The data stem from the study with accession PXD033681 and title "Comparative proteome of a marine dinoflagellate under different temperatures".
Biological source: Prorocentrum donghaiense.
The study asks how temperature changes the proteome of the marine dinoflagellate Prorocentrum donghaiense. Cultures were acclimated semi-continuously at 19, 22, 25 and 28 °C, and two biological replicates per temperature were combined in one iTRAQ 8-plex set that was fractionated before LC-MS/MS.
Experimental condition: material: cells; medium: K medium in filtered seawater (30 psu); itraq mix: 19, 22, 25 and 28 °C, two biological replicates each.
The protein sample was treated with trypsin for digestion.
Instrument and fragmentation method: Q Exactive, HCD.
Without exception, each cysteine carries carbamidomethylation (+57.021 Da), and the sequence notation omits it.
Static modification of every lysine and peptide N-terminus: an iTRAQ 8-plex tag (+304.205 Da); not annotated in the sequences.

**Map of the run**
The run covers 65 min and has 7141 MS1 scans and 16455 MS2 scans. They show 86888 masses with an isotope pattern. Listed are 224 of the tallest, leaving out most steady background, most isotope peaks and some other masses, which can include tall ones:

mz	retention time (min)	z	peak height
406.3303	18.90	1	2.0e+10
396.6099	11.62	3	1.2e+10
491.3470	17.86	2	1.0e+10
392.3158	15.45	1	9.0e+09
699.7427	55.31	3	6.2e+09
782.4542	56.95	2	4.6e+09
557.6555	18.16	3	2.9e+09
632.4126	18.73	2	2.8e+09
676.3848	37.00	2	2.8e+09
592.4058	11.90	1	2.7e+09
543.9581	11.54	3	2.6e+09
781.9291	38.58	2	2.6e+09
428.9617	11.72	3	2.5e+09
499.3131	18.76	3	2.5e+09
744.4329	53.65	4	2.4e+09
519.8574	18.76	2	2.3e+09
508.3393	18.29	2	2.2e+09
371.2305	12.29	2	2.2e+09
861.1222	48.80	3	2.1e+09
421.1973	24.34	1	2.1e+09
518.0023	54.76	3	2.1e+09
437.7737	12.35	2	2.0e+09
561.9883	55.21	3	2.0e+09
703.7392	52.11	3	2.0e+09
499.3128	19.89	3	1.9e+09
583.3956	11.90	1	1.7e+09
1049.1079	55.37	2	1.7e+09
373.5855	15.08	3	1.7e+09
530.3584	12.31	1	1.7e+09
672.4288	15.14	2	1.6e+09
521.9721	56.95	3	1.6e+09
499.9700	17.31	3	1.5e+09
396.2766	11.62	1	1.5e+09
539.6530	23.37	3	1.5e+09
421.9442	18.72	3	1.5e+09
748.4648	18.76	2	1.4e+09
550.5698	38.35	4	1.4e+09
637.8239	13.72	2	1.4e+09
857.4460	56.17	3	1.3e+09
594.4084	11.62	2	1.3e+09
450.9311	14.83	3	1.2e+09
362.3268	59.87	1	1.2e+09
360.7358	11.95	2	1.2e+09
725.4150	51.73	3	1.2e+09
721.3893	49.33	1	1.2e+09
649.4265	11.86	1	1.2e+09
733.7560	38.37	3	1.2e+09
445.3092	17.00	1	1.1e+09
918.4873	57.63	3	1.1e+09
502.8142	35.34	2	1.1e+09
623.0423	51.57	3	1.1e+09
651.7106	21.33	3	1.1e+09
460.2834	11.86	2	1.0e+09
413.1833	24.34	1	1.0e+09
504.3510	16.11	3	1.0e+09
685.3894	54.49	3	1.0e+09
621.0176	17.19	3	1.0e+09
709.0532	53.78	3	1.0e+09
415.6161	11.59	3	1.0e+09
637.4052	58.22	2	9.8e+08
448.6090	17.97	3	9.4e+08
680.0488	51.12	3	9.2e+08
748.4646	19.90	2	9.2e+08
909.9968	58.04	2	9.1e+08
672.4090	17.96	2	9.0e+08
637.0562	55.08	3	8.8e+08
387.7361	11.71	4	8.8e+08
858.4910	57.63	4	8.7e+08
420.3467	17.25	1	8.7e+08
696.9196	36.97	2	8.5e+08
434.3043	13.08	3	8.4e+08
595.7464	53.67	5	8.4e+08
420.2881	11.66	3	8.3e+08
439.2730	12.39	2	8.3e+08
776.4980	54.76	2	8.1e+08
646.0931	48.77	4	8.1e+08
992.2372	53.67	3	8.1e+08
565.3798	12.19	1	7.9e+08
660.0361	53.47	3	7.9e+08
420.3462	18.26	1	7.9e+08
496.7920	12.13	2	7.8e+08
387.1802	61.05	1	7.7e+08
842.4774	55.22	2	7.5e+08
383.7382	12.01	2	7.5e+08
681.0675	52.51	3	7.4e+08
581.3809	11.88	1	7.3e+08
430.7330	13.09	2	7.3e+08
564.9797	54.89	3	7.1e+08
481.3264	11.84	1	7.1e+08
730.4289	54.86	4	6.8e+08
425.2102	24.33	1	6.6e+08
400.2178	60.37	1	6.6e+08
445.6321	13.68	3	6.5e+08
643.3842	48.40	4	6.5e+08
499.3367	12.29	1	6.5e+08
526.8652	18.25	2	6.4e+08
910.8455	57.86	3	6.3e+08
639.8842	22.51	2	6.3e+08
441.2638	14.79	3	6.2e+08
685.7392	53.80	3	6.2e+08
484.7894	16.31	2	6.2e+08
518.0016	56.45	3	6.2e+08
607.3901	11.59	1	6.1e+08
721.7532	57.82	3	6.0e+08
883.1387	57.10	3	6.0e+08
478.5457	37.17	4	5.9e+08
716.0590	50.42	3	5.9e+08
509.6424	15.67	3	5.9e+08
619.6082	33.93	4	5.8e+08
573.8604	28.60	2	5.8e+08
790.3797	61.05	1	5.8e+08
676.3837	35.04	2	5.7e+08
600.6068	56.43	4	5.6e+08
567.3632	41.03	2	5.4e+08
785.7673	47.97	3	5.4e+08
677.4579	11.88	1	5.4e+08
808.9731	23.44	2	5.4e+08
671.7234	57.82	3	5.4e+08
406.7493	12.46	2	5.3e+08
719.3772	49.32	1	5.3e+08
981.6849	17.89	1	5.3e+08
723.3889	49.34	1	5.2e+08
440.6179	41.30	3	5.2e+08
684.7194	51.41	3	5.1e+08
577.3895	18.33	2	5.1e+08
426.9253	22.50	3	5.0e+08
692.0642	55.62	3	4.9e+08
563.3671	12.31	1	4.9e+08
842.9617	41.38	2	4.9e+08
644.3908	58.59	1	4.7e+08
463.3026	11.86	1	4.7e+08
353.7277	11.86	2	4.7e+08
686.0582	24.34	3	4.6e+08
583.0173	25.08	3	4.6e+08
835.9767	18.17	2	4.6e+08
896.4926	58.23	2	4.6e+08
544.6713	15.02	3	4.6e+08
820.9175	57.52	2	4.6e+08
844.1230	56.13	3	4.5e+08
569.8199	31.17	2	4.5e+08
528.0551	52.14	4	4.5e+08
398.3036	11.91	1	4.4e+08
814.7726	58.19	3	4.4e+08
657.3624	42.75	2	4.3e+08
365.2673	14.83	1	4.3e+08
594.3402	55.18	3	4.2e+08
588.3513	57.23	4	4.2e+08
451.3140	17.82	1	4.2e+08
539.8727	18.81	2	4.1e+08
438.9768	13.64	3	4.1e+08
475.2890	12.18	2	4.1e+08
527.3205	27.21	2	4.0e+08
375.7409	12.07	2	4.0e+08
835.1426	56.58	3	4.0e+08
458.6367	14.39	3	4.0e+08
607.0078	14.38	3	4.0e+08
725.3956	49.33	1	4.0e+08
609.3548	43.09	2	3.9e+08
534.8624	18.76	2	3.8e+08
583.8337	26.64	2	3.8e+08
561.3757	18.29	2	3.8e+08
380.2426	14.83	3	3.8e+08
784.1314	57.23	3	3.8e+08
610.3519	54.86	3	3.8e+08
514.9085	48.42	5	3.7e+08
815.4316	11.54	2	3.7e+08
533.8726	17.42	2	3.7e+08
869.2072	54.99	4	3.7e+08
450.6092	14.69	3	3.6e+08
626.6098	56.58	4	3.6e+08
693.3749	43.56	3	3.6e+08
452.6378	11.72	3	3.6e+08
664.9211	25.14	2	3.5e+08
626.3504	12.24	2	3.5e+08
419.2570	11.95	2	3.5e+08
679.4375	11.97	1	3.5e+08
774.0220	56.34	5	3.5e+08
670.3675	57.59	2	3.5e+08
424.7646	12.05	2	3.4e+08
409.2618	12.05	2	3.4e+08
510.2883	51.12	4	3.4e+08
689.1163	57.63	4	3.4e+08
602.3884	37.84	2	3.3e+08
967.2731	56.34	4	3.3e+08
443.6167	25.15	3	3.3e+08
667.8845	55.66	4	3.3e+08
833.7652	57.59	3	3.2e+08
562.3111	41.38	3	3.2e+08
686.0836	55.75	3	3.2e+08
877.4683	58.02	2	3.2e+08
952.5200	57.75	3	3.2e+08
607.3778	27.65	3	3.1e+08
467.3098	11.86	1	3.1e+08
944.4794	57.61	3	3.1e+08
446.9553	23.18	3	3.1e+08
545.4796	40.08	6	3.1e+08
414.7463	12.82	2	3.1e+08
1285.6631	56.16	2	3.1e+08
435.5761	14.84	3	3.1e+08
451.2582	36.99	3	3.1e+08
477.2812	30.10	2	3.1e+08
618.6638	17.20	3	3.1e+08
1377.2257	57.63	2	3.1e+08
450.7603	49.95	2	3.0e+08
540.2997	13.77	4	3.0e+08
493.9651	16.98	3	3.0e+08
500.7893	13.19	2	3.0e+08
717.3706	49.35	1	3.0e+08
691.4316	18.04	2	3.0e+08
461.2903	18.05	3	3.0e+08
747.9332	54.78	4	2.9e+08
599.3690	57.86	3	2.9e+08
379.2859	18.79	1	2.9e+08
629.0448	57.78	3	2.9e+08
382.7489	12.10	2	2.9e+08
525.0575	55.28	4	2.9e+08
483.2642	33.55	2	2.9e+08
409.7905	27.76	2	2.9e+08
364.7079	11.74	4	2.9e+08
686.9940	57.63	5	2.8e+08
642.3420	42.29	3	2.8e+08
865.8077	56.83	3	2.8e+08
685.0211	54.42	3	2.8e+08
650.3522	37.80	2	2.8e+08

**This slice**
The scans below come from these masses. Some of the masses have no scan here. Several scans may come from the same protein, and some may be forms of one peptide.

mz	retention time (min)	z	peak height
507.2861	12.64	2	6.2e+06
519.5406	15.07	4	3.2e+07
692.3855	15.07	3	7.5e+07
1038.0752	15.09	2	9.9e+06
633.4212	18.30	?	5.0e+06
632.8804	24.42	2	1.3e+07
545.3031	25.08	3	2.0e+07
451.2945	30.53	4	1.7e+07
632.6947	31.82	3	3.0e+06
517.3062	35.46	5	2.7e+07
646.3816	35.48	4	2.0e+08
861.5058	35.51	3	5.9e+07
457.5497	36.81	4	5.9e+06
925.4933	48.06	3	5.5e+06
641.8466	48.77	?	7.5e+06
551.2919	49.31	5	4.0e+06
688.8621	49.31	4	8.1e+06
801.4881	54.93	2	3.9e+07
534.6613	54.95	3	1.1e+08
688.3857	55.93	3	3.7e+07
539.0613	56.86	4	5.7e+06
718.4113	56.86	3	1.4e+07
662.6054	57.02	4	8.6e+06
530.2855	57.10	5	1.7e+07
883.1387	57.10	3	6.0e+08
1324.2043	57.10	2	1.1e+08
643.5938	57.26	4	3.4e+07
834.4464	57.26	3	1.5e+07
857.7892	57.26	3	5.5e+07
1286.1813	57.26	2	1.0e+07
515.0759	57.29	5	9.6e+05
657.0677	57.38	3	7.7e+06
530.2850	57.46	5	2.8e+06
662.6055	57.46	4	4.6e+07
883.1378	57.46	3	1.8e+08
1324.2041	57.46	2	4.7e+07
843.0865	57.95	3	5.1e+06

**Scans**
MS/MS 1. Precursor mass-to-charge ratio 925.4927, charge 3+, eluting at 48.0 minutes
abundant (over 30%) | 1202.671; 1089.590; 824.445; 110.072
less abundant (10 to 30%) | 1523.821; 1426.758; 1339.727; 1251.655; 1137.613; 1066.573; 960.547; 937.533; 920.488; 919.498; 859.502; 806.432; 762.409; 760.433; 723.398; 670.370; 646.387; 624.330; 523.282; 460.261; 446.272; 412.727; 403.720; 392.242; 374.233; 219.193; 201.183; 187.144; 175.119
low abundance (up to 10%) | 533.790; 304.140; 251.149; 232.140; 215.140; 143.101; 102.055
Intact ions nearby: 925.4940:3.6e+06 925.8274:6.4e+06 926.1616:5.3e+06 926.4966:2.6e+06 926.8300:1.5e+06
Interpretation: SMTVTLEANPSHLETVNTVTLGR (prob. 99%)
From: 2-oxoglutarate dehydrogenase, mitochondrial (PCOR1329_LOCUS32850, A0ABN9SUZ5, Prorocentrum cordatum)
Fragment ions: y1 +R at 175.119 | y2 +G at 232.140 | y4 +TL at 446.272 | y6 +TV at 646.387 | y7 +N at 760.433 | y8 +V at 859.502 | y9 +T at 960.547 | y10 +E at 1089.590 | y11 +L at 1202.671 | y12 +H at 1339.727 | y12++ at 670.370 | y13 +S at 1426.758 | y14 +P at 1523.821 | y14++ at 762.409 | b1 +S at 392.242 | b2 +M at 523.282 | b3 +T at 624.330 | b4 +V at 723.398 | b5 +T at 824.445 | b6 +L at 937.533 | b7 +E at 1066.573 | b8 +A at 1137.613 | b9 +N at 1251.655 | b5-H2O at 806.432 | prec-H2O+++ at 919.498 | internal TL-CO at 187.144 | internal TL at 215.140 | internal HL at 251.149 | E immonium at 102.055 | H immonium at 110.072

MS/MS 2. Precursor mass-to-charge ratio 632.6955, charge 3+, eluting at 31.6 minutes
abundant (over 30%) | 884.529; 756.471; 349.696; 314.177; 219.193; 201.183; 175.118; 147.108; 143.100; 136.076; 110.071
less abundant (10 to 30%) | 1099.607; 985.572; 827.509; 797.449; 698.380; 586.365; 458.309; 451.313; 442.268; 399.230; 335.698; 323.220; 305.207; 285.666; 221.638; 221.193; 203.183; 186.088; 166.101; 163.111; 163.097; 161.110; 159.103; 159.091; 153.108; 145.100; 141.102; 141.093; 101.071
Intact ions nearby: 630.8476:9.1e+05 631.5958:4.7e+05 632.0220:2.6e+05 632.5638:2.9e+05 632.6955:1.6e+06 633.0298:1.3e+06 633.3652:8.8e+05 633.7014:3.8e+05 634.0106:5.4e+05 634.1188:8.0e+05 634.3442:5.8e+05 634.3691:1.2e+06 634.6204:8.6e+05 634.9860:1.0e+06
Interpretation: HAGGAVNTGAGIQGLIR (prob. 99%)
From: 2-oxoglutarate dehydrogenase, mitochondrial (PCOR1329_LOCUS32850, A0ABN9SUZ5, Prorocentrum cordatum)
Fragment ions: y1 +R at 175.118 | y4 +GLI at 458.309 | y5 +Q at 586.365 | y7 +GI at 756.471 | y8 +A at 827.509 | y9 +G at 884.529 | y10 +T at 985.572 | y11 +N at 1099.607 | b1 +H at 442.268 | b1++ at 221.638 | b3++ +AG at 285.666 | b4++ +G at 314.177 | b5 +A at 698.380 | b5++ at 349.696 | b6 +V at 797.449 | b6++ at 399.230 | internal QG at 186.088 | Q immonium at 101.071 | H immonium at 110.071

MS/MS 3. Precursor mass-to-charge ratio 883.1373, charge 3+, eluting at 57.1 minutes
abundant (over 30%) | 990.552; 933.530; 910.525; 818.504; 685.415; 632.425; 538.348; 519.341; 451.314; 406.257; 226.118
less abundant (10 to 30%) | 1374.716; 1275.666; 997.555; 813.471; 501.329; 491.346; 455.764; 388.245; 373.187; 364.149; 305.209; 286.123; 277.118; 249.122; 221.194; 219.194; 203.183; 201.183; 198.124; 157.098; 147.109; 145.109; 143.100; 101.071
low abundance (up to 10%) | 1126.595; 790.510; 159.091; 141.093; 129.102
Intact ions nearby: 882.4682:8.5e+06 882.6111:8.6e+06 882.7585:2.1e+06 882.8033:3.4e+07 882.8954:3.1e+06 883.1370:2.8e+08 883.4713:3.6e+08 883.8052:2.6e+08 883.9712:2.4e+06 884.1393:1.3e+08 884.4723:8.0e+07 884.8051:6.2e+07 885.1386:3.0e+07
Interpretation: TIIWN[Deamidated]GPMGVFESPQFSK (prob. 99%)
From: Phosphoglycerate kinase (PCOR1329_LOCUS10514, A0ABN9QEV2, Prorocentrum cordatum)
Fragment ions: y1 +K at 451.314 | y2 +S at 538.348 | y3 +F at 685.415 | y4 +Q at 813.471 | y5 +P at 910.525 | y5++ at 455.764 | y6 +S at 997.555 | y7 +E at 1126.595 | b1 +T at 406.257 | b2 +I at 519.341 | b3 +I at 632.425 | b4 +W at 818.504 | b5 +N[Deamidated] at 933.530 | b6 +G at 990.552 | b9 +PMG at 1275.666 | b2-H2O at 501.329 | a2 at 491.346 | a4 at 790.510 | internal GV-CO at 129.102 | internal GV at 157.098 | internal PQ-CO at 198.124 | internal PQ at 226.118 | internal FE-CO at 249.122 | internal FE at 277.118 | internal GPM at 286.123 | internal FES at 364.149 | internal PQF at 373.187 | Q immonium at 101.071 | W immonium at 159.091 | whole tag at 305.209

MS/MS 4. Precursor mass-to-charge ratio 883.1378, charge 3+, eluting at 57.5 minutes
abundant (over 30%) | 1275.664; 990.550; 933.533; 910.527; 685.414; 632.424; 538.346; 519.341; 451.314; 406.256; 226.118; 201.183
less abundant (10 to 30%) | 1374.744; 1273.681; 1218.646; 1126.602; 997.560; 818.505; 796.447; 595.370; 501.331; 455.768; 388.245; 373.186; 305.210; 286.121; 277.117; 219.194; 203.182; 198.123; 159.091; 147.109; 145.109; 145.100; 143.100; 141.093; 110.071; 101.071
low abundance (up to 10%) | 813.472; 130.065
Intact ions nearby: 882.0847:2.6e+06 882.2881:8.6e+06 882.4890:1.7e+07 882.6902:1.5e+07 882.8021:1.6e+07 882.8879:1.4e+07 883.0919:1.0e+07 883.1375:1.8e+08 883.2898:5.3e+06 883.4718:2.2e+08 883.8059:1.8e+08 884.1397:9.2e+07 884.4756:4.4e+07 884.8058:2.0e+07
The same precursor as scan 3 and at about the same time. Shared peaks include scan 3's y1, y2, y3, y4, y5, y5++, y6 and y7.
Interpretation: TIIWN[Deamidated]GPMGVFESPQFSK (prob. 99%)
From: Phosphoglycerate kinase (PCOR1329_LOCUS10514, A0ABN9QEV2, Prorocentrum cordatum)
Fragment ions: y1 +K at 451.314 | y2 +S at 538.346 | y3 +F at 685.414 | y4 +Q at 813.472 | y5 +P at 910.527 | y5++ at 455.768 | y6 +S at 997.560 | y7 +E at 1126.602 | y8 +F at 1273.681 | b1 +T at 406.256 | b2 +I at 519.341 | b3 +I at 632.424 | b4 +W at 818.505 | b5 +N[Deamidated] at 933.533 | b6 +G at 990.550 | b8 +PM at 1218.646 | b9 +G at 1275.664 | b10 +V at 1374.744 | y4-NH3 at 796.447 | b2-H2O at 501.331 | internal PQ-CO at 198.123 | internal PQ at 226.118 | internal FE at 277.117 | internal GPM at 286.121 | internal PQF at 373.186 | Q immonium at 101.071 | W immonium at 159.091 | whole tag at 305.210

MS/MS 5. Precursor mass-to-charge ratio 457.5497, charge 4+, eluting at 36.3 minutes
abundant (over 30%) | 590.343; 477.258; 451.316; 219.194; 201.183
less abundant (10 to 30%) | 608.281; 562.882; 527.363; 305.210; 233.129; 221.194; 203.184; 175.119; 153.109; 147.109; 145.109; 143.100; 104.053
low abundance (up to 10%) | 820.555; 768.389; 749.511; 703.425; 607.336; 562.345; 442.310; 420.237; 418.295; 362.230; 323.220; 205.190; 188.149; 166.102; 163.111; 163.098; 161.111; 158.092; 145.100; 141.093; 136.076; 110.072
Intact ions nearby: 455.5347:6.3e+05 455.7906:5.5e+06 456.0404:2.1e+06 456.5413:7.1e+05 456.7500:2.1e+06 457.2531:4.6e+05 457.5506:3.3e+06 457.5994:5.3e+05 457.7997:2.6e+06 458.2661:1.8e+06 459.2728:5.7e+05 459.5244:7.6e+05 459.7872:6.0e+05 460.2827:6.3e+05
Interpretation: GDLIAGLKK (prob. 99%)
From: CobW C-terminal domain-containing protein (PCOR1329_LOCUS36855, A0ABN9T9A8, Prorocentrum cordatum)
Fragment ions: y1 +K at 451.316 | y2++ +K at 442.310 | y4++ +GL at 527.363 | y5++ +A at 562.882 | b1 +G at 362.230 | b2 +D at 477.258 | b3 +L at 590.343 | b4 +I at 703.425 | a3 at 562.345 | whole tag at 305.210

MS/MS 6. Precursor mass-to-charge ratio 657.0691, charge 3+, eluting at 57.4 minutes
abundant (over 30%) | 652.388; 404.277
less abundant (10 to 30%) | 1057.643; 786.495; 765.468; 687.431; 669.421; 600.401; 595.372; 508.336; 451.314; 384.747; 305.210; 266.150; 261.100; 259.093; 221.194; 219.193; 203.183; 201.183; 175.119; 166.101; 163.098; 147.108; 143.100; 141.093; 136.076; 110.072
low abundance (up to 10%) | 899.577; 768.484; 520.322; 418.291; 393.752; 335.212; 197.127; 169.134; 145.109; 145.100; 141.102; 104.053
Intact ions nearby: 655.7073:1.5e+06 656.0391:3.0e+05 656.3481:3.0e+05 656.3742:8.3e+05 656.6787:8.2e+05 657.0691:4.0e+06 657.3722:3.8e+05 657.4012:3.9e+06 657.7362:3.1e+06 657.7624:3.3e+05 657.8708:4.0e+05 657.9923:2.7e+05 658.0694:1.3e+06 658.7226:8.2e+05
Interpretation: VPVSVLTGFLGSGK (prob. 99%)
From: CobW C-terminal domain-containing protein (PCOR1329_LOCUS36855, A0ABN9T9A8, Prorocentrum cordatum)
Fragment ions: y1 +K at 451.314 | y2 +G at 508.336 | y3 +S at 595.372 | y4 +G at 652.388 | y5 +L at 765.468 | b1 +V at 404.277 | b3 +PV at 600.401 | b4 +S at 687.431 | b5 +V at 786.495 | b6 +L at 899.577 | b8 +TG at 1057.643 | b4-H2O at 669.421 | b5-H2O at 768.484 | internal PV-CO at 169.134 | internal PV at 197.127 | whole tag at 305.210

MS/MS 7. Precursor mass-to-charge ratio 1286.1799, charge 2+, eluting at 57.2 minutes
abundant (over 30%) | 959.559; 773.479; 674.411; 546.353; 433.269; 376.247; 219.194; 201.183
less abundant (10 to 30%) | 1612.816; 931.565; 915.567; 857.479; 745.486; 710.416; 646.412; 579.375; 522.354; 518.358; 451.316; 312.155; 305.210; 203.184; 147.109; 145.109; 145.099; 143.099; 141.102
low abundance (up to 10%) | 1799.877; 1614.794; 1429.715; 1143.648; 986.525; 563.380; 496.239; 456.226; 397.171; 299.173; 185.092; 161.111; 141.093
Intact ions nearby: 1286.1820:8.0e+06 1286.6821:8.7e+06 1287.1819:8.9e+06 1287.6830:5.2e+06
Interpretation: AGIQVWPSPDVMEFMGAK (prob. 99%)
From: phosphoglycerate mutase (2,3-diphosphoglycerate-dependent) (PCOR1329_LOCUS76155, A0ABN9XF13, Prorocentrum cordatum)
Fragment ions: y1 +K at 451.316 | y2 +A at 522.354 | y3 +G at 579.375 | y4 +M at 710.416 | y5 +F at 857.479 | y6 +E at 986.525 | b1 +A at 376.247 | b2 +G at 433.269 | b3 +I at 546.353 | b4 +Q at 674.411 | b5 +V at 773.479 | b6 +W at 959.559 | b8 +PS at 1143.648 | a3 at 518.358 | a5 at 745.486 | a6 at 931.565 | internal PS at 185.092 | internal GIQ at 299.173 | internal PDV at 312.155 | internal PSPD at 397.171 | internal PSPDV at 496.239 | whole tag at 305.210

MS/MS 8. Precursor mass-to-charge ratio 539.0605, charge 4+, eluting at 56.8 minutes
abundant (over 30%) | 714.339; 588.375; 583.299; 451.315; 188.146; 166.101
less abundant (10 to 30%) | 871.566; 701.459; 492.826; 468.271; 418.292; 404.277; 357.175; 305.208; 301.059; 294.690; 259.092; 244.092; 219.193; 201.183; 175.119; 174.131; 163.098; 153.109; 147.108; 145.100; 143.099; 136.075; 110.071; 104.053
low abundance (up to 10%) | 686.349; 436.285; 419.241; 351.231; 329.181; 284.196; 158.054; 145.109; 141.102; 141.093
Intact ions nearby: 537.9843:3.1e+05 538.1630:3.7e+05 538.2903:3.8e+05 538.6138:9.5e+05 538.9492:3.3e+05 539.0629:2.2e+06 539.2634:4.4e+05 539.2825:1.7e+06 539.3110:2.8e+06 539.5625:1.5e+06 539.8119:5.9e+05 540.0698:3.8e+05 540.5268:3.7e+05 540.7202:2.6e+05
Interpretation: YN[Deamidated]MVADALVGIIHK (prob. 99%)
From: phosphoglycerate mutase (2,3-diphosphoglycerate-dependent) (PCOR1329_LOCUS76155, A0ABN9XF13, Prorocentrum cordatum)
Fragment ions: y1 +K at 451.315 | y2 +H at 588.375 | y2++ at 294.690 | y3 +I at 701.459 | y3++ at 351.231 | y5 +GI at 871.566 | y5++ at 436.285 | b1 +Y at 468.271 | b2 +N[Deamidated] at 583.299 | b3 +M at 714.339 | a3 at 686.349 | internal ALV at 284.196 | internal VADA at 357.175 | M immonium at 104.053 | H immonium at 110.071 | Y immonium at 136.075

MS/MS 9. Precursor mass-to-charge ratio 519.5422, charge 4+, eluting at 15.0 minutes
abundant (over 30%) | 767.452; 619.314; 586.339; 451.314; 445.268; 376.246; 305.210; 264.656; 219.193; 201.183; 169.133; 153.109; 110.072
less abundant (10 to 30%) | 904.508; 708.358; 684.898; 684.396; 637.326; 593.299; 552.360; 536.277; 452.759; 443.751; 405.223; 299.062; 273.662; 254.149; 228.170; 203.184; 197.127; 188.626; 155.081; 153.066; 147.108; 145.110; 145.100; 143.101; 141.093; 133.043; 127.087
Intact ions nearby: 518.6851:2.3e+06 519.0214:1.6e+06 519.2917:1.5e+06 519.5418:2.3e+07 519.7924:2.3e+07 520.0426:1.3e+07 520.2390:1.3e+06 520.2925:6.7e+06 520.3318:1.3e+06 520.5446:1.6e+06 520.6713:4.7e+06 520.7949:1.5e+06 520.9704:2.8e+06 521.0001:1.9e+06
Interpretation: ACTAPVGPLHSQTK (prob. 99%)
From: Uncharacterized protein (PCOR1329_LOCUS51710, A0ABN9UUR1, Prorocentrum cordatum)
Fragment ions: y1 +K at 451.314 | y2 +T at 552.360 | y4 +SQ at 767.452 | y5 +H at 904.508 | y5++ at 452.759 | y8++ +GPL at 586.339 | y10++ +PV at 684.396 | b1 +A at 376.246 | b2 +C at 536.277 | b3 +T at 637.326 | b4 +A at 708.358 | y5-H2O++ at 443.751 | b3-H2O at 619.314 | internal GP-CO at 127.087 | internal GP at 155.081 | internal PV-CO at 169.133 | internal PV at 197.127 | internal PVG at 254.149 | internal GPLH at 405.223 | H immonium at 110.072 | C(cam) immonium at 133.043 | whole tag at 305.210 | y10++ M+1 at 684.898

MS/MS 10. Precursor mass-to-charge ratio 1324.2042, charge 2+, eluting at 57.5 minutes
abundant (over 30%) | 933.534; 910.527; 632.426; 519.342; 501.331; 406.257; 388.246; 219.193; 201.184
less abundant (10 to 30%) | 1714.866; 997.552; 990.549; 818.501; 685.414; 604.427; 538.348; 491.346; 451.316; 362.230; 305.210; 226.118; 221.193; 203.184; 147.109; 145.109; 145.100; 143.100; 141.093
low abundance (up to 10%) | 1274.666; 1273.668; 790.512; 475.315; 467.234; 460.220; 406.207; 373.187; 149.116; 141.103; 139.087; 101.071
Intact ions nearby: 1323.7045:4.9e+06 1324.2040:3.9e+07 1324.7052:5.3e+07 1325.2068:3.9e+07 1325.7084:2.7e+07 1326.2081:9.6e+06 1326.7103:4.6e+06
The same neutral mass as scan 4, in a different charge state and at about the same time. Recurring here: that scan's b5, b6, y1, y2, y3, y5, y6 and y8.
Interpretation: TIIWN[Deamidated]GPMGVFESPQFSK (prob. 90%)
From: Phosphoglycerate kinase (PCOR1329_LOCUS10514, A0ABN9QEV2, Prorocentrum cordatum)
Fragment ions: y1 +K at 451.316 | y2 +S at 538.348 | y3 +F at 685.414 | y5 +PQ at 910.527 | y6 +S at 997.552 | y8 +FE at 1273.668 | y13 at 1714.866 | b1 +T at 406.257 | b2 +I at 519.342 | b3 +I at 632.426 | b4 +W at 818.501 | b5 +N[Deamidated] at 933.534 | b6 +G at 990.549 | b2-H2O at 501.331 | a2 at 491.346 | a3 at 604.427 | a4 at 790.512 | internal PQ at 226.118 | internal PQF at 373.187 | internal SPQF at 460.220 | Q immonium at 101.071 | whole tag at 305.210 | y8 M+1 at 1274.666

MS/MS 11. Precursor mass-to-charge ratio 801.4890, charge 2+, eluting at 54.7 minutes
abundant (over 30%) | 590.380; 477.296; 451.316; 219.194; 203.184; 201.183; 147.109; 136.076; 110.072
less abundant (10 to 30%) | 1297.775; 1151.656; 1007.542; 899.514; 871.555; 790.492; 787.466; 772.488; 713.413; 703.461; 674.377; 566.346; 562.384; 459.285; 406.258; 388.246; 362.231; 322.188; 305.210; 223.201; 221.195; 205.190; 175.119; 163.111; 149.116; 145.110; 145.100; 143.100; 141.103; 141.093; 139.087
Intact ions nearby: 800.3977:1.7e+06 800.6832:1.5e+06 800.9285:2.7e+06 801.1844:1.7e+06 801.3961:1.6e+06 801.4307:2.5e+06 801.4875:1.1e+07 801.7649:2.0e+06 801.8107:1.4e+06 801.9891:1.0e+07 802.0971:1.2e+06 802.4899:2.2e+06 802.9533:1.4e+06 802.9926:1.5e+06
Interpretation: TALISVFDK (prob. 99%)
From: MGS-like domain-containing protein (PCOR1329_LOCUS20503, A0ABN9RH67, Prorocentrum cordatum)
Fragment ions: y1 +K at 451.316 | y2 +D at 566.346 | y3 +F at 713.413 | y5 +SV at 899.514 | b1 +T at 406.258 | b2 +A at 477.296 | b3 +L at 590.380 | b4 +I at 703.461 | b5 +S at 790.492 | b8 +VFD at 1151.656 | b2-H2O at 459.285 | b5-H2O at 772.488 | b6-H2O at 871.555 | a3 at 562.384 | whole tag at 305.210

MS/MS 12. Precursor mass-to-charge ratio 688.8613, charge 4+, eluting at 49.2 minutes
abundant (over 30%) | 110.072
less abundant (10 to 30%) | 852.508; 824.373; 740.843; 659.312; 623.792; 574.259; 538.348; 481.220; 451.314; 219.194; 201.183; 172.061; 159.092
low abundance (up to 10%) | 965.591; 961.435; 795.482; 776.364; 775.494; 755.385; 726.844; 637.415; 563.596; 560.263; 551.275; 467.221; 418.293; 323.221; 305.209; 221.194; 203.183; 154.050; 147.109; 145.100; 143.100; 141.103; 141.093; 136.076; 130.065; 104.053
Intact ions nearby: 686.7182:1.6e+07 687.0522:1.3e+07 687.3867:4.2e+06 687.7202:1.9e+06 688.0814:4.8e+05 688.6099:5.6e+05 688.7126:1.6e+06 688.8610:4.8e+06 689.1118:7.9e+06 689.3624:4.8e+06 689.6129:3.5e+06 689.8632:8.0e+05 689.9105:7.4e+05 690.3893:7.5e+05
Interpretation: MDASDHWVAYAHVIGGTVSK (prob. 99%)
From: Flavodoxin-like domain-containing protein (PCOR1329_LOCUS44057, A0ABN9U125, Prorocentrum cordatum)
Fragment ions: y1 +K at 451.314 | y2 +S at 538.348 | y3 +V at 637.415 | y5 +GT at 795.482 | y6 +G at 852.508 | y7 +I at 965.591 | b2 +MD at 551.275 | b5 +ASD at 824.373 | b6 +H at 961.435 | b6++ at 481.220 | b7++ +W at 574.259 | b8++ +V at 623.792 | b9++ +A at 659.312 | b10++ +Y at 740.843 | b11++ +A at 776.364 | b12+++ +H at 563.596 | M immonium at 104.053 | H immonium at 110.072 | Y immonium at 136.076 | W immonium at 159.092 | whole tag at 305.209

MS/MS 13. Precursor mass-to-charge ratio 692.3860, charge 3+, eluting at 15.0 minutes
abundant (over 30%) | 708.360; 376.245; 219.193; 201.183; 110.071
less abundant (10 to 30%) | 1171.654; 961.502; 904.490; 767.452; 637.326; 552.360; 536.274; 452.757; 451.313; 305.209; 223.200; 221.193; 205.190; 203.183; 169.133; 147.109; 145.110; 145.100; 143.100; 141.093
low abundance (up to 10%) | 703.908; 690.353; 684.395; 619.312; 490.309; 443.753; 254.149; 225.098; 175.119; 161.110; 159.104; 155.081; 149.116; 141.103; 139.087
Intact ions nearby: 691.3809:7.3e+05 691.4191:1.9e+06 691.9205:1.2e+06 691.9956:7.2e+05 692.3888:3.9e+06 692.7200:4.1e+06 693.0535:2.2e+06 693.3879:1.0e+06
The same neutral mass as scan 9, at another charge and at about the same time. Shared peaks include scan 9's b2, b3, b4, y1, y2, y4, y5++ and y10++.
Interpretation: ACTAPVGPLHSQTK (prob. 99%)
From: Uncharacterized protein (PCOR1329_LOCUS51710, A0ABN9UUR1, Prorocentrum cordatum)
Fragment ions: y1 +K at 451.313 | y2 +T at 552.360 | y4 +SQ at 767.452 | y5++ +H at 452.757 | y10++ at 684.395 | b1 +A at 376.245 | b2 +C at 536.274 | b3 +T at 637.326 | b4 +A at 708.360 | b6 +PV at 904.490 | b7 +G at 961.502 | b9 +PL at 1171.654 | y5-H2O++ at 443.753 | b3-H2O at 619.312 | b4-H2O at 690.353 | internal GP at 155.081 | internal HS at 225.098 | internal PVG at 254.149 | H immonium at 110.071 | whole tag at 305.209

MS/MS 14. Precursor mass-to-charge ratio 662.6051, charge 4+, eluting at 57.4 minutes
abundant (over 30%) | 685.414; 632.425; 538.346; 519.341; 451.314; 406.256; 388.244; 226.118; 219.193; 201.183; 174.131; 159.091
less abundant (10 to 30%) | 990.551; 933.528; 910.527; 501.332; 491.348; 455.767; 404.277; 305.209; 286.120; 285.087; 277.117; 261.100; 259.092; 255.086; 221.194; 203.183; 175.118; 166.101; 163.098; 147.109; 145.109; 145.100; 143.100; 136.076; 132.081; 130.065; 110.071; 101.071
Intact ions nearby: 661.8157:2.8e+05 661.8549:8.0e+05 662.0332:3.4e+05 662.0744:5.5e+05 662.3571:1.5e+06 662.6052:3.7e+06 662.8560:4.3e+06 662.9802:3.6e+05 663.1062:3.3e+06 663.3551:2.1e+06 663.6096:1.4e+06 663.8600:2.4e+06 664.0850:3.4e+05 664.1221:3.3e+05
The same neutral mass as scan 4, at another charge and at about the same time. Shared peaks include that scan's b3, b5, b6, y1, y2, y3, y5 and y5++.
Interpretation: TIIWN[Deamidated]GPMGVFESPQFSK (prob. 98%)
From: Phosphoglycerate kinase (PCOR1329_LOCUS10514, A0ABN9QEV2, Prorocentrum cordatum)
Fragment ions: y1 +K at 451.314 | y2 +S at 538.346 | y3 +F at 685.414 | y5 +PQ at 910.527 | y5++ at 455.767 | b1 +T at 406.256 | b2 +I at 519.341 | b3 +I at 632.425 | b5 +WN[Deamidated] at 933.528 | b6 +G at 990.551 | b2-H2O at 501.332 | a2 at 491.348 | internal PQ at 226.118 | internal FE at 277.117 | internal GPM at 286.120 | Q immonium at 101.071 | W immonium at 159.091 | whole tag at 305.209

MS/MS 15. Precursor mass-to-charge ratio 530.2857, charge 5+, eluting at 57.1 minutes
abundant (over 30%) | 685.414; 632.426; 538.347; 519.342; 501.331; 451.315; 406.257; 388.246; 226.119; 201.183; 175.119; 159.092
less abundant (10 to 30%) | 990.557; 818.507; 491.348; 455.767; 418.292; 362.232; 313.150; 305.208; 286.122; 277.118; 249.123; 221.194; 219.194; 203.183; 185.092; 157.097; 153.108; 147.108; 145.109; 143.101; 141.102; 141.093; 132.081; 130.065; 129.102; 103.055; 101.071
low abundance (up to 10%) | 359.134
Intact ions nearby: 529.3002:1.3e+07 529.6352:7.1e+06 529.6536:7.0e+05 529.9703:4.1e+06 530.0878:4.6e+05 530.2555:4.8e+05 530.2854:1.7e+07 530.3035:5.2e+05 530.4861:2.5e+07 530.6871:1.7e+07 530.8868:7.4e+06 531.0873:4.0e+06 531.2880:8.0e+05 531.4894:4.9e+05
The same neutral mass as scan 4, in a different charge state and at about the same time. Shared peaks include that scan's b2, b3, b4, b6, y1, y2, y3 and y5++.
Interpretation: TIIWN[Deamidated]GPMGVFESPQFSK (prob. 90%)
From: Phosphoglycerate kinase (PCOR1329_LOCUS10514, A0ABN9QEV2, Prorocentrum cordatum)
Fragment ions: y1 +K at 451.315 | y2 +S at 538.347 | y3 +F at 685.414 | y5++ +PQ at 455.767 | b1 +T at 406.257 | b2 +I at 519.342 | b3 +I at 632.426 | b4 +W at 818.507 | b6 +N[Deamidated]G at 990.557 | b2-H2O at 501.331 | a2 at 491.348 | internal GV-CO at 129.102 | internal GV at 157.097 | internal SP at 185.092 | internal PQ at 226.119 | internal FE-CO at 249.123 | internal FE at 277.118 | internal GPM at 286.122 | internal SPQ at 313.150 | internal WN[Deamidated]G at 359.134 | Q immonium at 101.071 | W immonium at 159.092 | whole tag at 305.208

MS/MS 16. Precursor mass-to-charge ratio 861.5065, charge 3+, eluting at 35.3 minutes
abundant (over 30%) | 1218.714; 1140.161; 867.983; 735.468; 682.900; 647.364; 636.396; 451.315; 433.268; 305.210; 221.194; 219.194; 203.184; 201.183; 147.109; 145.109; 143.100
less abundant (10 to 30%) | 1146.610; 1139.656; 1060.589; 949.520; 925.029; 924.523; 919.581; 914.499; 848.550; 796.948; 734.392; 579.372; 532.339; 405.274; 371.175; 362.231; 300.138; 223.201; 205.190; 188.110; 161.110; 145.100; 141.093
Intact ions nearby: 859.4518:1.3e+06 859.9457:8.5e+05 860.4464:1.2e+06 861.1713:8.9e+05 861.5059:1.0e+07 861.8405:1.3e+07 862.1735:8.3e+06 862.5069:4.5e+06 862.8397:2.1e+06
Interpretation: GAVDSPVKPMAAIVGGAK with an M+2 precursor (prob. 90%)
From: Phosphoglycerate kinase (PCOR1329_LOCUS10514, A0ABN9QEV2, Prorocentrum cordatum)
Fragment ions: y1 +K at 451.315 | y3 +GA at 579.372 | y4 +G at 636.396 | y5 +V at 735.468 | y6 +I at 848.550 | y7 +A at 919.581 | y10 +PMA at 1218.714 | b1 +G at 362.231 | b2 +A at 433.268 | b3 +V at 532.339 | b4 +D at 647.364 | b5 +S at 734.392 | a2 at 405.274 | internal PMA at 300.138 | internal PMAA at 371.175 | whole tag at 305.210

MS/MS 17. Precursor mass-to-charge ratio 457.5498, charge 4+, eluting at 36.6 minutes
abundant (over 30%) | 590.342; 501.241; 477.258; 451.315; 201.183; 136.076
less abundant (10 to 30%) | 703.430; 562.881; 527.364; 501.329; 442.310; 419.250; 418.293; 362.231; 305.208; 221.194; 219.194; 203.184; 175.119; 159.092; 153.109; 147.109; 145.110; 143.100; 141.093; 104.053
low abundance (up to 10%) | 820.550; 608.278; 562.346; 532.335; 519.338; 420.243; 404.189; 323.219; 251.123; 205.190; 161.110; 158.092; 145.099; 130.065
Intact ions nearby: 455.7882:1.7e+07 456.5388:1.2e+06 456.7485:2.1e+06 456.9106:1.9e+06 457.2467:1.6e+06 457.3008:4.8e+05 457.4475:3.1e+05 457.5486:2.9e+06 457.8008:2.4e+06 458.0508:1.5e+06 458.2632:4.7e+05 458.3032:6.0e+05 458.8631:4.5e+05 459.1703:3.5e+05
Same precursor as scan 5 and at about the same time. Shared peaks include that scan's b1, b2, b3, b4, y1, y2++, y4++ and y5++.
Interpretation: GDLIAGLKK (prob. 99%)
From: CobW C-terminal domain-containing protein (PCOR1329_LOCUS36855, A0ABN9T9A8, Prorocentrum cordatum)
Fragment ions: y1 +K at 451.315 | y2++ +K at 442.310 | y4++ +GL at 527.364 | y5++ +A at 562.881 | b1 +G at 362.231 | b2 +D at 477.258 | b3 +L at 590.342 | b4 +I at 703.430 | a3 at 562.346 | whole tag at 305.208

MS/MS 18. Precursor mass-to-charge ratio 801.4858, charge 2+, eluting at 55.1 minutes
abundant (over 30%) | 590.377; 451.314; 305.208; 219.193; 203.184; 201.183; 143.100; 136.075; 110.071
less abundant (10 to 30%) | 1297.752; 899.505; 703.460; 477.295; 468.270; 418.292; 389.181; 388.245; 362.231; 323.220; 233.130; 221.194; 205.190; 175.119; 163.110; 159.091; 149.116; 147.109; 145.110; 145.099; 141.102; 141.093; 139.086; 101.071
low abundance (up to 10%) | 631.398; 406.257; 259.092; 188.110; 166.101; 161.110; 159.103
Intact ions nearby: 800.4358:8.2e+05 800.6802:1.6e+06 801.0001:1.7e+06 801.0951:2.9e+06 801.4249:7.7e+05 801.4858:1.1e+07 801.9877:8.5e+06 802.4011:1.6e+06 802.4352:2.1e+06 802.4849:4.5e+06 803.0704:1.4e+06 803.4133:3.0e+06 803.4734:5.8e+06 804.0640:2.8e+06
Same precursor as scan 11 and at about the same time. The peaks in common include scan 11's b1, b2, b3, b4, y1 and y5.
Interpretation: TALISVFDK (prob. 99%)
From: MGS-like domain-containing protein (PCOR1329_LOCUS20503, A0ABN9RH67, Prorocentrum cordatum)
Fragment ions: y1 +K at 451.314 | y5 at 899.505 | b1 +T at 406.257 | b2 +A at 477.295 | b3 +L at 590.377 | b4 +I at 703.460 | whole tag at 305.208

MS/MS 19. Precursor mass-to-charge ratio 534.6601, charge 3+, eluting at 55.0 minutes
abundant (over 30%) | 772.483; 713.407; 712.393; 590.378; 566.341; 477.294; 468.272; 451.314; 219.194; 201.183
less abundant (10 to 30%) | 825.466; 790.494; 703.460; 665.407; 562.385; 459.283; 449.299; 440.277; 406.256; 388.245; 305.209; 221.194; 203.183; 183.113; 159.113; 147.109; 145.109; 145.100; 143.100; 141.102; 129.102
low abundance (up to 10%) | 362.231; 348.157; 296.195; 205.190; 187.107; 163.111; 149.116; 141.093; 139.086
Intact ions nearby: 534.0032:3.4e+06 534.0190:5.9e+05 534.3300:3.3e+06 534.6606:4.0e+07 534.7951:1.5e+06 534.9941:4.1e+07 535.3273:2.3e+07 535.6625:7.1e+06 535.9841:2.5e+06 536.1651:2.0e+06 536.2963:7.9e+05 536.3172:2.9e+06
Same neutral mass as scan 18, at another charge and at about the same time. Recurring here: scan 18's b1, b2, b3, b4 and y1.
Interpretation: TALISVFDK (prob. 99%)
From: MGS-like domain-containing protein (PCOR1329_LOCUS20503, A0ABN9RH67, Prorocentrum cordatum)
Fragment ions: y1 +K at 451.314 | y2 +D at 566.341 | y3 +F at 713.407 | b1 +T at 406.256 | b2 +A at 477.294 | b3 +L at 590.378 | b4 +I at 703.460 | b5 +S at 790.494 | b2-H2O at 459.283 | b5-H2O at 772.483 | a2 at 449.299 | a3 at 562.385 | internal SV-CO at 159.113 | internal SV at 187.107 | whole tag at 305.209

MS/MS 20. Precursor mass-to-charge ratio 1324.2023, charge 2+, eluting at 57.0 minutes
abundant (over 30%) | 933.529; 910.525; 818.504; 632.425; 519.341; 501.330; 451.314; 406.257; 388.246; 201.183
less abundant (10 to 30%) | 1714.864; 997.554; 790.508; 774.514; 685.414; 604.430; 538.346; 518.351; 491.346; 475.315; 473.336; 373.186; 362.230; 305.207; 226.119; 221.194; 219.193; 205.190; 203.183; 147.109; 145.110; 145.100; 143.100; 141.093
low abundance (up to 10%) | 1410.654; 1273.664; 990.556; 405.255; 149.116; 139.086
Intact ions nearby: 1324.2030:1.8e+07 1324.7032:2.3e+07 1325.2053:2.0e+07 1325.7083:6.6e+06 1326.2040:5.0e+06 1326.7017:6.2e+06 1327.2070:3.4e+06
The same neutral mass as scan 3, in a different charge state and at about the same time. Shared peaks include scan 3's b4, b5, b6, y1, y2, y3, y5 and y6.
Interpretation: TIIWN[Deamidated]GPMGVFESPQFSK (prob. 99%)
From: Phosphoglycerate kinase (PCOR1329_LOCUS10514, A0ABN9QEV2, Prorocentrum cordatum)
Fragment ions: y1 +K at 451.314 | y2 +S at 538.346 | y3 +F at 685.414 | y5 +PQ at 910.525 | y6 +S at 997.554 | y8 +FE at 1273.664 | y13 at 1714.864 | b1 +T at 406.257 | b2 +I at 519.341 | b3 +I at 632.425 | b4 +W at 818.504 | b5 +N[Deamidated] at 933.529 | b6 +G at 990.556 | b2-H2O at 501.330 | a2 at 491.346 | a3 at 604.430 | a4 at 790.508 | internal PQ at 226.119 | internal PQF at 373.186

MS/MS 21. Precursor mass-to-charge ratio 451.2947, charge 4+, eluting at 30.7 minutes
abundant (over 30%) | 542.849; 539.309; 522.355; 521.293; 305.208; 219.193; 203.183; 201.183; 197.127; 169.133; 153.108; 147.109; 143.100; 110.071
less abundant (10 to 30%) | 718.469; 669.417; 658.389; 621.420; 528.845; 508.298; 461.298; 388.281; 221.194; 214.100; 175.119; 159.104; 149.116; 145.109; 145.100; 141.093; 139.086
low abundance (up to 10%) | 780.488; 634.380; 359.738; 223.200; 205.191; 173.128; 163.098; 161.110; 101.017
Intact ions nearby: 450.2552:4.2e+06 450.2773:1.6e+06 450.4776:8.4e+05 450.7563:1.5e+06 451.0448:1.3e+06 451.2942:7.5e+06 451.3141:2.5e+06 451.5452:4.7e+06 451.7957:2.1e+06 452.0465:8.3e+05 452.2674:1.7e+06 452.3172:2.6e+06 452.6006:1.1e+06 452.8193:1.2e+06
Interpretation: FSLKPVAK (prob. 60%)
From: Phosphoglycerate kinase (PCOR1329_LOCUS10514, A0ABN9QEV2, Prorocentrum cordatum), if the peptide is right
Fragment ions: y2 +AK at 522.355 | y3 +V at 621.420 | y4 +P at 718.469 | y4++ at 359.738 | b2 +FS at 539.309 | b4++ +LK at 542.849 | b2-H2O at 521.293 | b3-H2O at 634.380 | whole tag at 305.208

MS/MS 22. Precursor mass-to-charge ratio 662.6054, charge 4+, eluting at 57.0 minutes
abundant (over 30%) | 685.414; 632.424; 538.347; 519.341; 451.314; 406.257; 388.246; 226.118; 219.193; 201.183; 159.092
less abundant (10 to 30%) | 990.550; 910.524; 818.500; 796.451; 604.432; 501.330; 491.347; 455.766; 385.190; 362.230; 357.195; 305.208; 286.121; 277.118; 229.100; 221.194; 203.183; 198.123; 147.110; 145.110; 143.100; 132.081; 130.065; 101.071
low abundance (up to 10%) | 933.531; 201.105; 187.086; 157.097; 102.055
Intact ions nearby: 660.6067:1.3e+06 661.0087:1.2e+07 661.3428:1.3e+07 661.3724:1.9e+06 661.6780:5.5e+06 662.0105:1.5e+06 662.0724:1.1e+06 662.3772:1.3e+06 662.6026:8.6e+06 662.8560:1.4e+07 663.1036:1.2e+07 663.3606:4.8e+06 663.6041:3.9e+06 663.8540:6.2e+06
Same neutral mass as scan 15, in a different charge state and at about the same time. The peaks in common include scan 15's b2, b3, b4, b6, y1, y2, y3 and y5++.
Interpretation: TIIWN[Deamidated]GPMGVFESPQFSK (prob. 99%)
From: Phosphoglycerate kinase (PCOR1329_LOCUS10514, A0ABN9QEV2, Prorocentrum cordatum)
Fragment ions: y1 +K at 451.314 | y2 +S at 538.347 | y3 +F at 685.414 | y5 +PQ at 910.524 | y5++ at 455.766 | b1 +T at 406.257 | b2 +I at 519.341 | b3 +I at 632.424 | b4 +W at 818.500 | b5 +N[Deamidated] at 933.531 | b6 +G at 990.550 | y4-NH3 at 796.451 | b2-H2O at 501.330 | a2 at 491.347 | a3 at 604.432 | internal GV at 157.097 | internal PQ-CO at 198.123 | internal PM-CO at 201.105 | internal PQ at 226.118 | internal PM at 229.100 | internal FE at 277.118 | internal GPM at 286.121 | internal PMGV at 385.190 | Q immonium at 101.071 | E immonium at 102.055 | W immonium at 159.092 | whole tag at 305.208

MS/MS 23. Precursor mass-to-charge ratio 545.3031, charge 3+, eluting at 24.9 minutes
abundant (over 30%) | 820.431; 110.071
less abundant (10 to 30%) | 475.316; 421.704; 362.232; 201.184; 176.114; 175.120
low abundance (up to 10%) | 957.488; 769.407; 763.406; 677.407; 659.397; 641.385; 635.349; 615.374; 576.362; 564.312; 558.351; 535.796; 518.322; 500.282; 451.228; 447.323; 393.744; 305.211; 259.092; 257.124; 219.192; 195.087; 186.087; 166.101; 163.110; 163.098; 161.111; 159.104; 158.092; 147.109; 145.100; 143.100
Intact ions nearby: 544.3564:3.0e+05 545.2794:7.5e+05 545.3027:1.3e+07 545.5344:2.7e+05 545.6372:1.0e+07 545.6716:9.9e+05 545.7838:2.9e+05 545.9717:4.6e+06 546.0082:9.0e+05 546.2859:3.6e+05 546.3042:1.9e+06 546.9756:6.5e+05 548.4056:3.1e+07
Interpretation: GLTTHGQAIFER (prob. 99%)
From: Helicase C-terminal domain-containing protein (PCOR1329_LOCUS79964, A0ABN9XUM1, Prorocentrum cordatum)
Fragment ions: y1 +R at 175.120 | y3 +FE at 451.228 | y4 +I at 564.312 | y5 +A at 635.349 | y6 +Q at 763.406 | y7 +G at 820.431 | y8 +H at 957.488 | b1 +G at 362.232 | b2 +L at 475.316 | b3 +T at 576.362 | b4 +T at 677.407 | b7++ +HGQ at 500.282 | b8++ +A at 535.796 | y1-NH3 at 158.092 | b3-H2O at 558.351 | b4-H2O at 659.397 | a2 at 447.323 | internal GQ at 186.087 | internal HG at 195.087 | internal GQA at 257.124 | H immonium at 110.071 | whole tag at 305.211

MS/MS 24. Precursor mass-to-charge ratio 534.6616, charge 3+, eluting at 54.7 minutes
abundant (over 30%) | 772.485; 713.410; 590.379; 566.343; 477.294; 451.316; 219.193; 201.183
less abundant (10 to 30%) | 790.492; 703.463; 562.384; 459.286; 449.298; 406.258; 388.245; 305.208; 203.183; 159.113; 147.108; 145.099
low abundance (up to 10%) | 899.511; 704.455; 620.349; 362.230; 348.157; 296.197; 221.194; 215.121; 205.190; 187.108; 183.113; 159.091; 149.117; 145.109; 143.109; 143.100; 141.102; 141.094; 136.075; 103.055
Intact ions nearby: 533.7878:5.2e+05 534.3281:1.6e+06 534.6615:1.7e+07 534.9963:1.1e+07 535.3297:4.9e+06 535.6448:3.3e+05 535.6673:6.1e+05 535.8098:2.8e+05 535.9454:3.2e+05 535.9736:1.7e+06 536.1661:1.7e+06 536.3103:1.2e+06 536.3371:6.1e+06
The same neutral mass as scan 11, in a different charge state and at about the same time. Recurring here: scan 11's b2, b3, b4, b5, y1, y2, y3 and y5.
Interpretation: TALISVFDK (prob. 99%)
From: MGS-like domain-containing protein (PCOR1329_LOCUS20503, A0ABN9RH67, Prorocentrum cordatum)
Fragment ions: y1 +K at 451.316 | y2 +D at 566.343 | y3 +F at 713.410 | y5 +SV at 899.511 | b1 +T at 406.258 | b2 +A at 477.294 | b3 +L at 590.379 | b4 +I at 703.463 | b5 +S at 790.492 | b2-H2O at 459.286 | b5-H2O at 772.485 | a2 at 449.298 | a3 at 562.384 | internal SV-CO at 159.113 | internal SV at 187.108 | whole tag at 305.208

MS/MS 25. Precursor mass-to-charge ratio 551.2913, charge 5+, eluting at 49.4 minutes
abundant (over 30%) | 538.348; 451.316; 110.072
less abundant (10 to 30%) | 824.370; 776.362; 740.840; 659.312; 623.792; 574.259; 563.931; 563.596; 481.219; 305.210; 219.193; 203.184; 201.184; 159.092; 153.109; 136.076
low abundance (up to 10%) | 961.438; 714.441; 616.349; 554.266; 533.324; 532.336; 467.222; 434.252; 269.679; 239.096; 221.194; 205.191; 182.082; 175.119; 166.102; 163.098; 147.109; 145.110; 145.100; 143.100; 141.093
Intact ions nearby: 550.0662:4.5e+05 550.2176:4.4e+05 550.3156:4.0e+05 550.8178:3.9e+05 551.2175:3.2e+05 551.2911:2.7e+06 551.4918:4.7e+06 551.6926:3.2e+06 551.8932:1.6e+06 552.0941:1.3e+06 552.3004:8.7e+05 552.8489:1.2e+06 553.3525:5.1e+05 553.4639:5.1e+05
Same neutral mass as scan 12, at another charge and at about the same time. Recurring here: scan 12's b7++, b8++, b9++, b10++, b11++, b12+++, y1 and y2.
Interpretation: MDASDHWVAYAHVIGGTVSK (prob. 99%)
From: Flavodoxin-like domain-containing protein (PCOR1329_LOCUS44057, A0ABN9U125, Prorocentrum cordatum)
Fragment ions: y1 +K at 451.316 | y2 +S at 538.348 | y2++ at 269.679 | b5 at 824.370 | b6 +H at 961.438 | b6++ at 481.219 | b7++ +W at 574.259 | b8++ +V at 623.792 | b9++ +A at 659.312 | b10++ +Y at 740.840 | b11++ +A at 776.362 | b12+++ +H at 563.596 | H immonium at 110.072 | Y immonium at 136.076 | W immonium at 159.092 | whole tag at 305.210 | b12+++ M+1 at 563.931

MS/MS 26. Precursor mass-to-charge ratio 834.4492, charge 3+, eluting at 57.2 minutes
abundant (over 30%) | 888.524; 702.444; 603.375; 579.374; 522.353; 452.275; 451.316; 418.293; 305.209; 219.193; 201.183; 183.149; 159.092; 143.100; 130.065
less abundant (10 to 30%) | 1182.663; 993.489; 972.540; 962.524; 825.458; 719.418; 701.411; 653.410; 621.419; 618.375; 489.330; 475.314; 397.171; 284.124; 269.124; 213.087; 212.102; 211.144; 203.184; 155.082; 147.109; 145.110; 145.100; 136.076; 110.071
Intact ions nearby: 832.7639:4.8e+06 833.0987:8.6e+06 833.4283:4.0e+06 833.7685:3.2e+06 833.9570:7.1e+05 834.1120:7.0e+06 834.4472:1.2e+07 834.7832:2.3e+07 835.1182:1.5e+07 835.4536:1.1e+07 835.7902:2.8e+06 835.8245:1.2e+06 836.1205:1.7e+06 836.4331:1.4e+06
Interpretation: GIQVWPSPDVMEFMGAK with an M+1 precursor (prob. 80%)
From: phosphoglycerate mutase (2,3-diphosphoglycerate-dependent) (PCOR1329_LOCUS76155, A0ABN9XF13, Prorocentrum cordatum), if the peptide is right
Fragment ions: y1 +K at 451.316 | y2 +A at 522.353 | y3 +G at 579.374 | b2 +GI at 475.314 | b3 +Q at 603.375 | b4 +V at 702.444 | b5 +W at 888.524 | internal PSPD at 397.171 | W immonium at 159.092 | whole tag at 305.209

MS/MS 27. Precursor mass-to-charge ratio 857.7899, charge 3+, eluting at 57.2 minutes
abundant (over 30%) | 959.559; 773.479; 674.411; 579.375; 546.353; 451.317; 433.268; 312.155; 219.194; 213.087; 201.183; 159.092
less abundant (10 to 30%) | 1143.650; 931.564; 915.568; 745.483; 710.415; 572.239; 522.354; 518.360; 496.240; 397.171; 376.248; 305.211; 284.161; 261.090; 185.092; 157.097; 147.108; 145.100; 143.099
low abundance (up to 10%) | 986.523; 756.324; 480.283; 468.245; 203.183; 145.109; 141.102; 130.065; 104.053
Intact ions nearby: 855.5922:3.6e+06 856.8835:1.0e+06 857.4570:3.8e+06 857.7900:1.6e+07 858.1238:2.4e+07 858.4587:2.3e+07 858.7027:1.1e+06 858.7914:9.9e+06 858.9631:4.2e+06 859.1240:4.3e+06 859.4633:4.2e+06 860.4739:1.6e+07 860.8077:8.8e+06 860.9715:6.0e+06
The same neutral mass as scan 7, in a different charge state and at about the same time. Recurring here: that scan's b5, b6, b8, y1, y2, y3, y4 and y6.
Interpretation: AGIQVWPSPDVMEFMGAK (prob. 99%)
From: phosphoglycerate mutase (2,3-diphosphoglycerate-dependent) (PCOR1329_LOCUS76155, A0ABN9XF13, Prorocentrum cordatum)
Fragment ions: y1 +K at 451.317 | y2 +A at 522.354 | y3 +G at 579.375 | y4 +M at 710.415 | y6 +EF at 986.523 | b1 +A at 376.248 | b2 +G at 433.268 | b3 +I at 546.353 | b4 +Q at 674.411 | b5 +V at 773.479 | b6 +W at 959.559 | b8 +PS at 1143.650 | a3 at 518.360 | a5 at 745.483 | a6 at 931.564 | internal PS-CO at 157.097 | internal PS at 185.092 | internal PD at 213.087 | internal ME at 261.090 | internal PDV at 312.155 | internal PSPD at 397.171 | internal PSPDV at 496.240 | internal PDVME at 572.239 | M immonium at 104.053 | W immonium at 159.092 | whole tag at 305.211

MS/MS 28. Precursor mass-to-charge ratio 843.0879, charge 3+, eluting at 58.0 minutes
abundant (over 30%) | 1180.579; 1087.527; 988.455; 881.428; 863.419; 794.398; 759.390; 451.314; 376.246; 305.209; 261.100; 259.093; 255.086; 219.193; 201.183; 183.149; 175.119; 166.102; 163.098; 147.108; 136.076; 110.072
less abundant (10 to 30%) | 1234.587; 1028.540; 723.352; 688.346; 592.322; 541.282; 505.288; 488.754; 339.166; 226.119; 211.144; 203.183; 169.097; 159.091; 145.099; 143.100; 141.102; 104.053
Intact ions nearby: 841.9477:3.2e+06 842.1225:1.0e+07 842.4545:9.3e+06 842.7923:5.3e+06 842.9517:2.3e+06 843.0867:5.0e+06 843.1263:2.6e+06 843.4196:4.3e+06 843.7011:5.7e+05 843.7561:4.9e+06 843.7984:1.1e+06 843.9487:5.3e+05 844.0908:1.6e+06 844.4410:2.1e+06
Interpretation: AESMASLADLFVNDAFGTAHR (prob. 99%)
From: Phosphoglycerate kinase (PCOR1329_LOCUS10514, A0ABN9QEV2, Prorocentrum cordatum)
Fragment ions: y1 +R at 175.119 | y5 at 541.282 | y6 +F at 688.346 | y7 +A at 759.390 | y9 +ND at 988.455 | y10 +V at 1087.527 | y11 +F at 1234.587 | b1 +A at 376.246 | b2 +E at 505.288 | b3 +S at 592.322 | b4 +M at 723.352 | b5 +A at 794.398 | b6 +S at 881.428 | b9 +LAD at 1180.579 | b6-H2O at 863.419 | M immonium at 104.053 | H immonium at 110.072 | whole tag at 305.209

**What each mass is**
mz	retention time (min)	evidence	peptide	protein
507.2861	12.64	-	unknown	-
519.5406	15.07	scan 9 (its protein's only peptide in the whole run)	ACTAPVGPLHSQTK	Uncharacterized protein (A0ABN9UUR1) (rests on one peptide)
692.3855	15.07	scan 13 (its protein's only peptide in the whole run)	ACTAPVGPLHSQTK	Uncharacterized protein (A0ABN9UUR1) (rests on one peptide)
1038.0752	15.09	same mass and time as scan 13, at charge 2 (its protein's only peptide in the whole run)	ACTAPVGPLHSQTK	Uncharacterized protein (A0ABN9UUR1) (rests on one peptide)
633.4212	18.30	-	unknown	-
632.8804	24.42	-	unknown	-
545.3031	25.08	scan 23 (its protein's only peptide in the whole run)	GLTTHGQAIFER	Helicase C-terminal domain-containing protein (A0ABN9XUM1) (rests on one peptide)
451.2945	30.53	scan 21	FSLKPVAK (uncertain)	Phosphoglycerate kinase (A0ABN9QEV2), if the peptide is right
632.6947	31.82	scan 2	HAGGAVNTGAGIQGLIR	2-oxoglutarate dehydrogenase, mitochondrial (A0ABN9SUZ5)
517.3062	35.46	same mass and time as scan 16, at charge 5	GAVDSPVKPMAAIVGGAK with an M+2 precursor	Phosphoglycerate kinase (A0ABN9QEV2)
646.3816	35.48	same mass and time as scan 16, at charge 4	GAVDSPVKPMAAIVGGAK with an M+2 precursor	Phosphoglycerate kinase (A0ABN9QEV2)
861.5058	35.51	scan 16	GAVDSPVKPMAAIVGGAK with an M+2 precursor	Phosphoglycerate kinase (A0ABN9QEV2)
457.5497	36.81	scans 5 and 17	GDLIAGLKK	CobW C-terminal domain-containing protein (A0ABN9T9A8)
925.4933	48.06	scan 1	SMTVTLEANPSHLETVNTVTLGR	2-oxoglutarate dehydrogenase, mitochondrial (A0ABN9SUZ5)
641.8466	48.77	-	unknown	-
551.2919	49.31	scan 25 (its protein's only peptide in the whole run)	MDASDHWVAYAHVIGGTVSK	Flavodoxin-like domain-containing protein (A0ABN9U125) (rests on one peptide)
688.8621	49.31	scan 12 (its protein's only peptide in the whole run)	MDASDHWVAYAHVIGGTVSK	Flavodoxin-like domain-containing protein (A0ABN9U125) (rests on one peptide)
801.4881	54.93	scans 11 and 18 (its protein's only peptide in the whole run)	TALISVFDK	MGS-like domain-containing protein (A0ABN9RH67) (rests on one peptide)
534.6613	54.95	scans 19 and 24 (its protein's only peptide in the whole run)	TALISVFDK	MGS-like domain-containing protein (A0ABN9RH67) (rests on one peptide)
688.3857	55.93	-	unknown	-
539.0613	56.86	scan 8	YN[Deamidated]MVADALVGIIHK	phosphoglycerate mutase (2,3-diphosphoglycerate-dependent) (A0ABN9XF13)
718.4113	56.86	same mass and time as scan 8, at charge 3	YN[Deamidated]MVADALVGIIHK	phosphoglycerate mutase (2,3-diphosphoglycerate-dependent) (A0ABN9XF13)
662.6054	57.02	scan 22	TIIWN[Deamidated]GPMGVFESPQFSK	Phosphoglycerate kinase (A0ABN9QEV2)
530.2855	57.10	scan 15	TIIWN[Deamidated]GPMGVFESPQFSK	Phosphoglycerate kinase (A0ABN9QEV2)
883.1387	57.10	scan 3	TIIWN[Deamidated]GPMGVFESPQFSK	Phosphoglycerate kinase (A0ABN9QEV2)
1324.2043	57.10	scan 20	TIIWN[Deamidated]GPMGVFESPQFSK	Phosphoglycerate kinase (A0ABN9QEV2)
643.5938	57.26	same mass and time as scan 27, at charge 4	AGIQVWPSPDVMEFMGAK	phosphoglycerate mutase (2,3-diphosphoglycerate-dependent) (A0ABN9XF13)
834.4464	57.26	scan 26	GIQVWPSPDVMEFMGAK with an M+1 precursor (uncertain)	phosphoglycerate mutase (2,3-diphosphoglycerate-dependent) (A0ABN9XF13), if the peptide is right
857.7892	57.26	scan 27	AGIQVWPSPDVMEFMGAK	phosphoglycerate mutase (2,3-diphosphoglycerate-dependent) (A0ABN9XF13)
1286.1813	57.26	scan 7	AGIQVWPSPDVMEFMGAK	phosphoglycerate mutase (2,3-diphosphoglycerate-dependent) (A0ABN9XF13)
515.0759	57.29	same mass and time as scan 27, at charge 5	AGIQVWPSPDVMEFMGAK	phosphoglycerate mutase (2,3-diphosphoglycerate-dependent) (A0ABN9XF13)
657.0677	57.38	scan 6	VPVSVLTGFLGSGK	CobW C-terminal domain-containing protein (A0ABN9T9A8)
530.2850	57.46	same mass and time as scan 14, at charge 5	TIIWN[Deamidated]GPMGVFESPQFSK	Phosphoglycerate kinase (A0ABN9QEV2)
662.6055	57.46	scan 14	TIIWN[Deamidated]GPMGVFESPQFSK	Phosphoglycerate kinase (A0ABN9QEV2)
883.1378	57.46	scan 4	TIIWN[Deamidated]GPMGVFESPQFSK	Phosphoglycerate kinase (A0ABN9QEV2)
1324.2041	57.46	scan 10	TIIWN[Deamidated]GPMGVFESPQFSK	Phosphoglycerate kinase (A0ABN9QEV2)
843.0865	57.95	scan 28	AESMASLADLFVNDAFGTAHR	Phosphoglycerate kinase (A0ABN9QEV2)

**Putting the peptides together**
- Scans 1 and 2: 2 peptides of 2-oxoglutarate dehydrogenase, mitochondrial (PCOR1329_LOCUS32850, A0ABN9SUZ5, Prorocentrum cordatum). These scans cover residues 104-120 and 362-384 of its 3637 residues.
- Scans 3, 4, 10, 14, 15, 16, 20, 22 and 28: 3 peptides of Phosphoglycerate kinase (PCOR1329_LOCUS10514, A0ABN9QEV2, Prorocentrum cordatum). These scans cover residues 21-38, 156-173 and 398-418 of its 2367 residues. Scan 21 may belong here too.
- Scans 5, 6 and 17: 2 peptides of CobW C-terminal domain-containing protein (PCOR1329_LOCUS36855, A0ABN9T9A8, Prorocentrum cordatum). These scans cover residues 129-142 and 200-208 of its 461 residues.
- Scans 7, 8 and 27: 2 peptides of phosphoglycerate mutase (2,3-diphosphoglycerate-dependent) (PCOR1329_LOCUS76155, A0ABN9XF13, Prorocentrum cordatum). These scans cover residues 288-301 and 1427-1444 of its 1992 residues. Scan 26 may belong here too.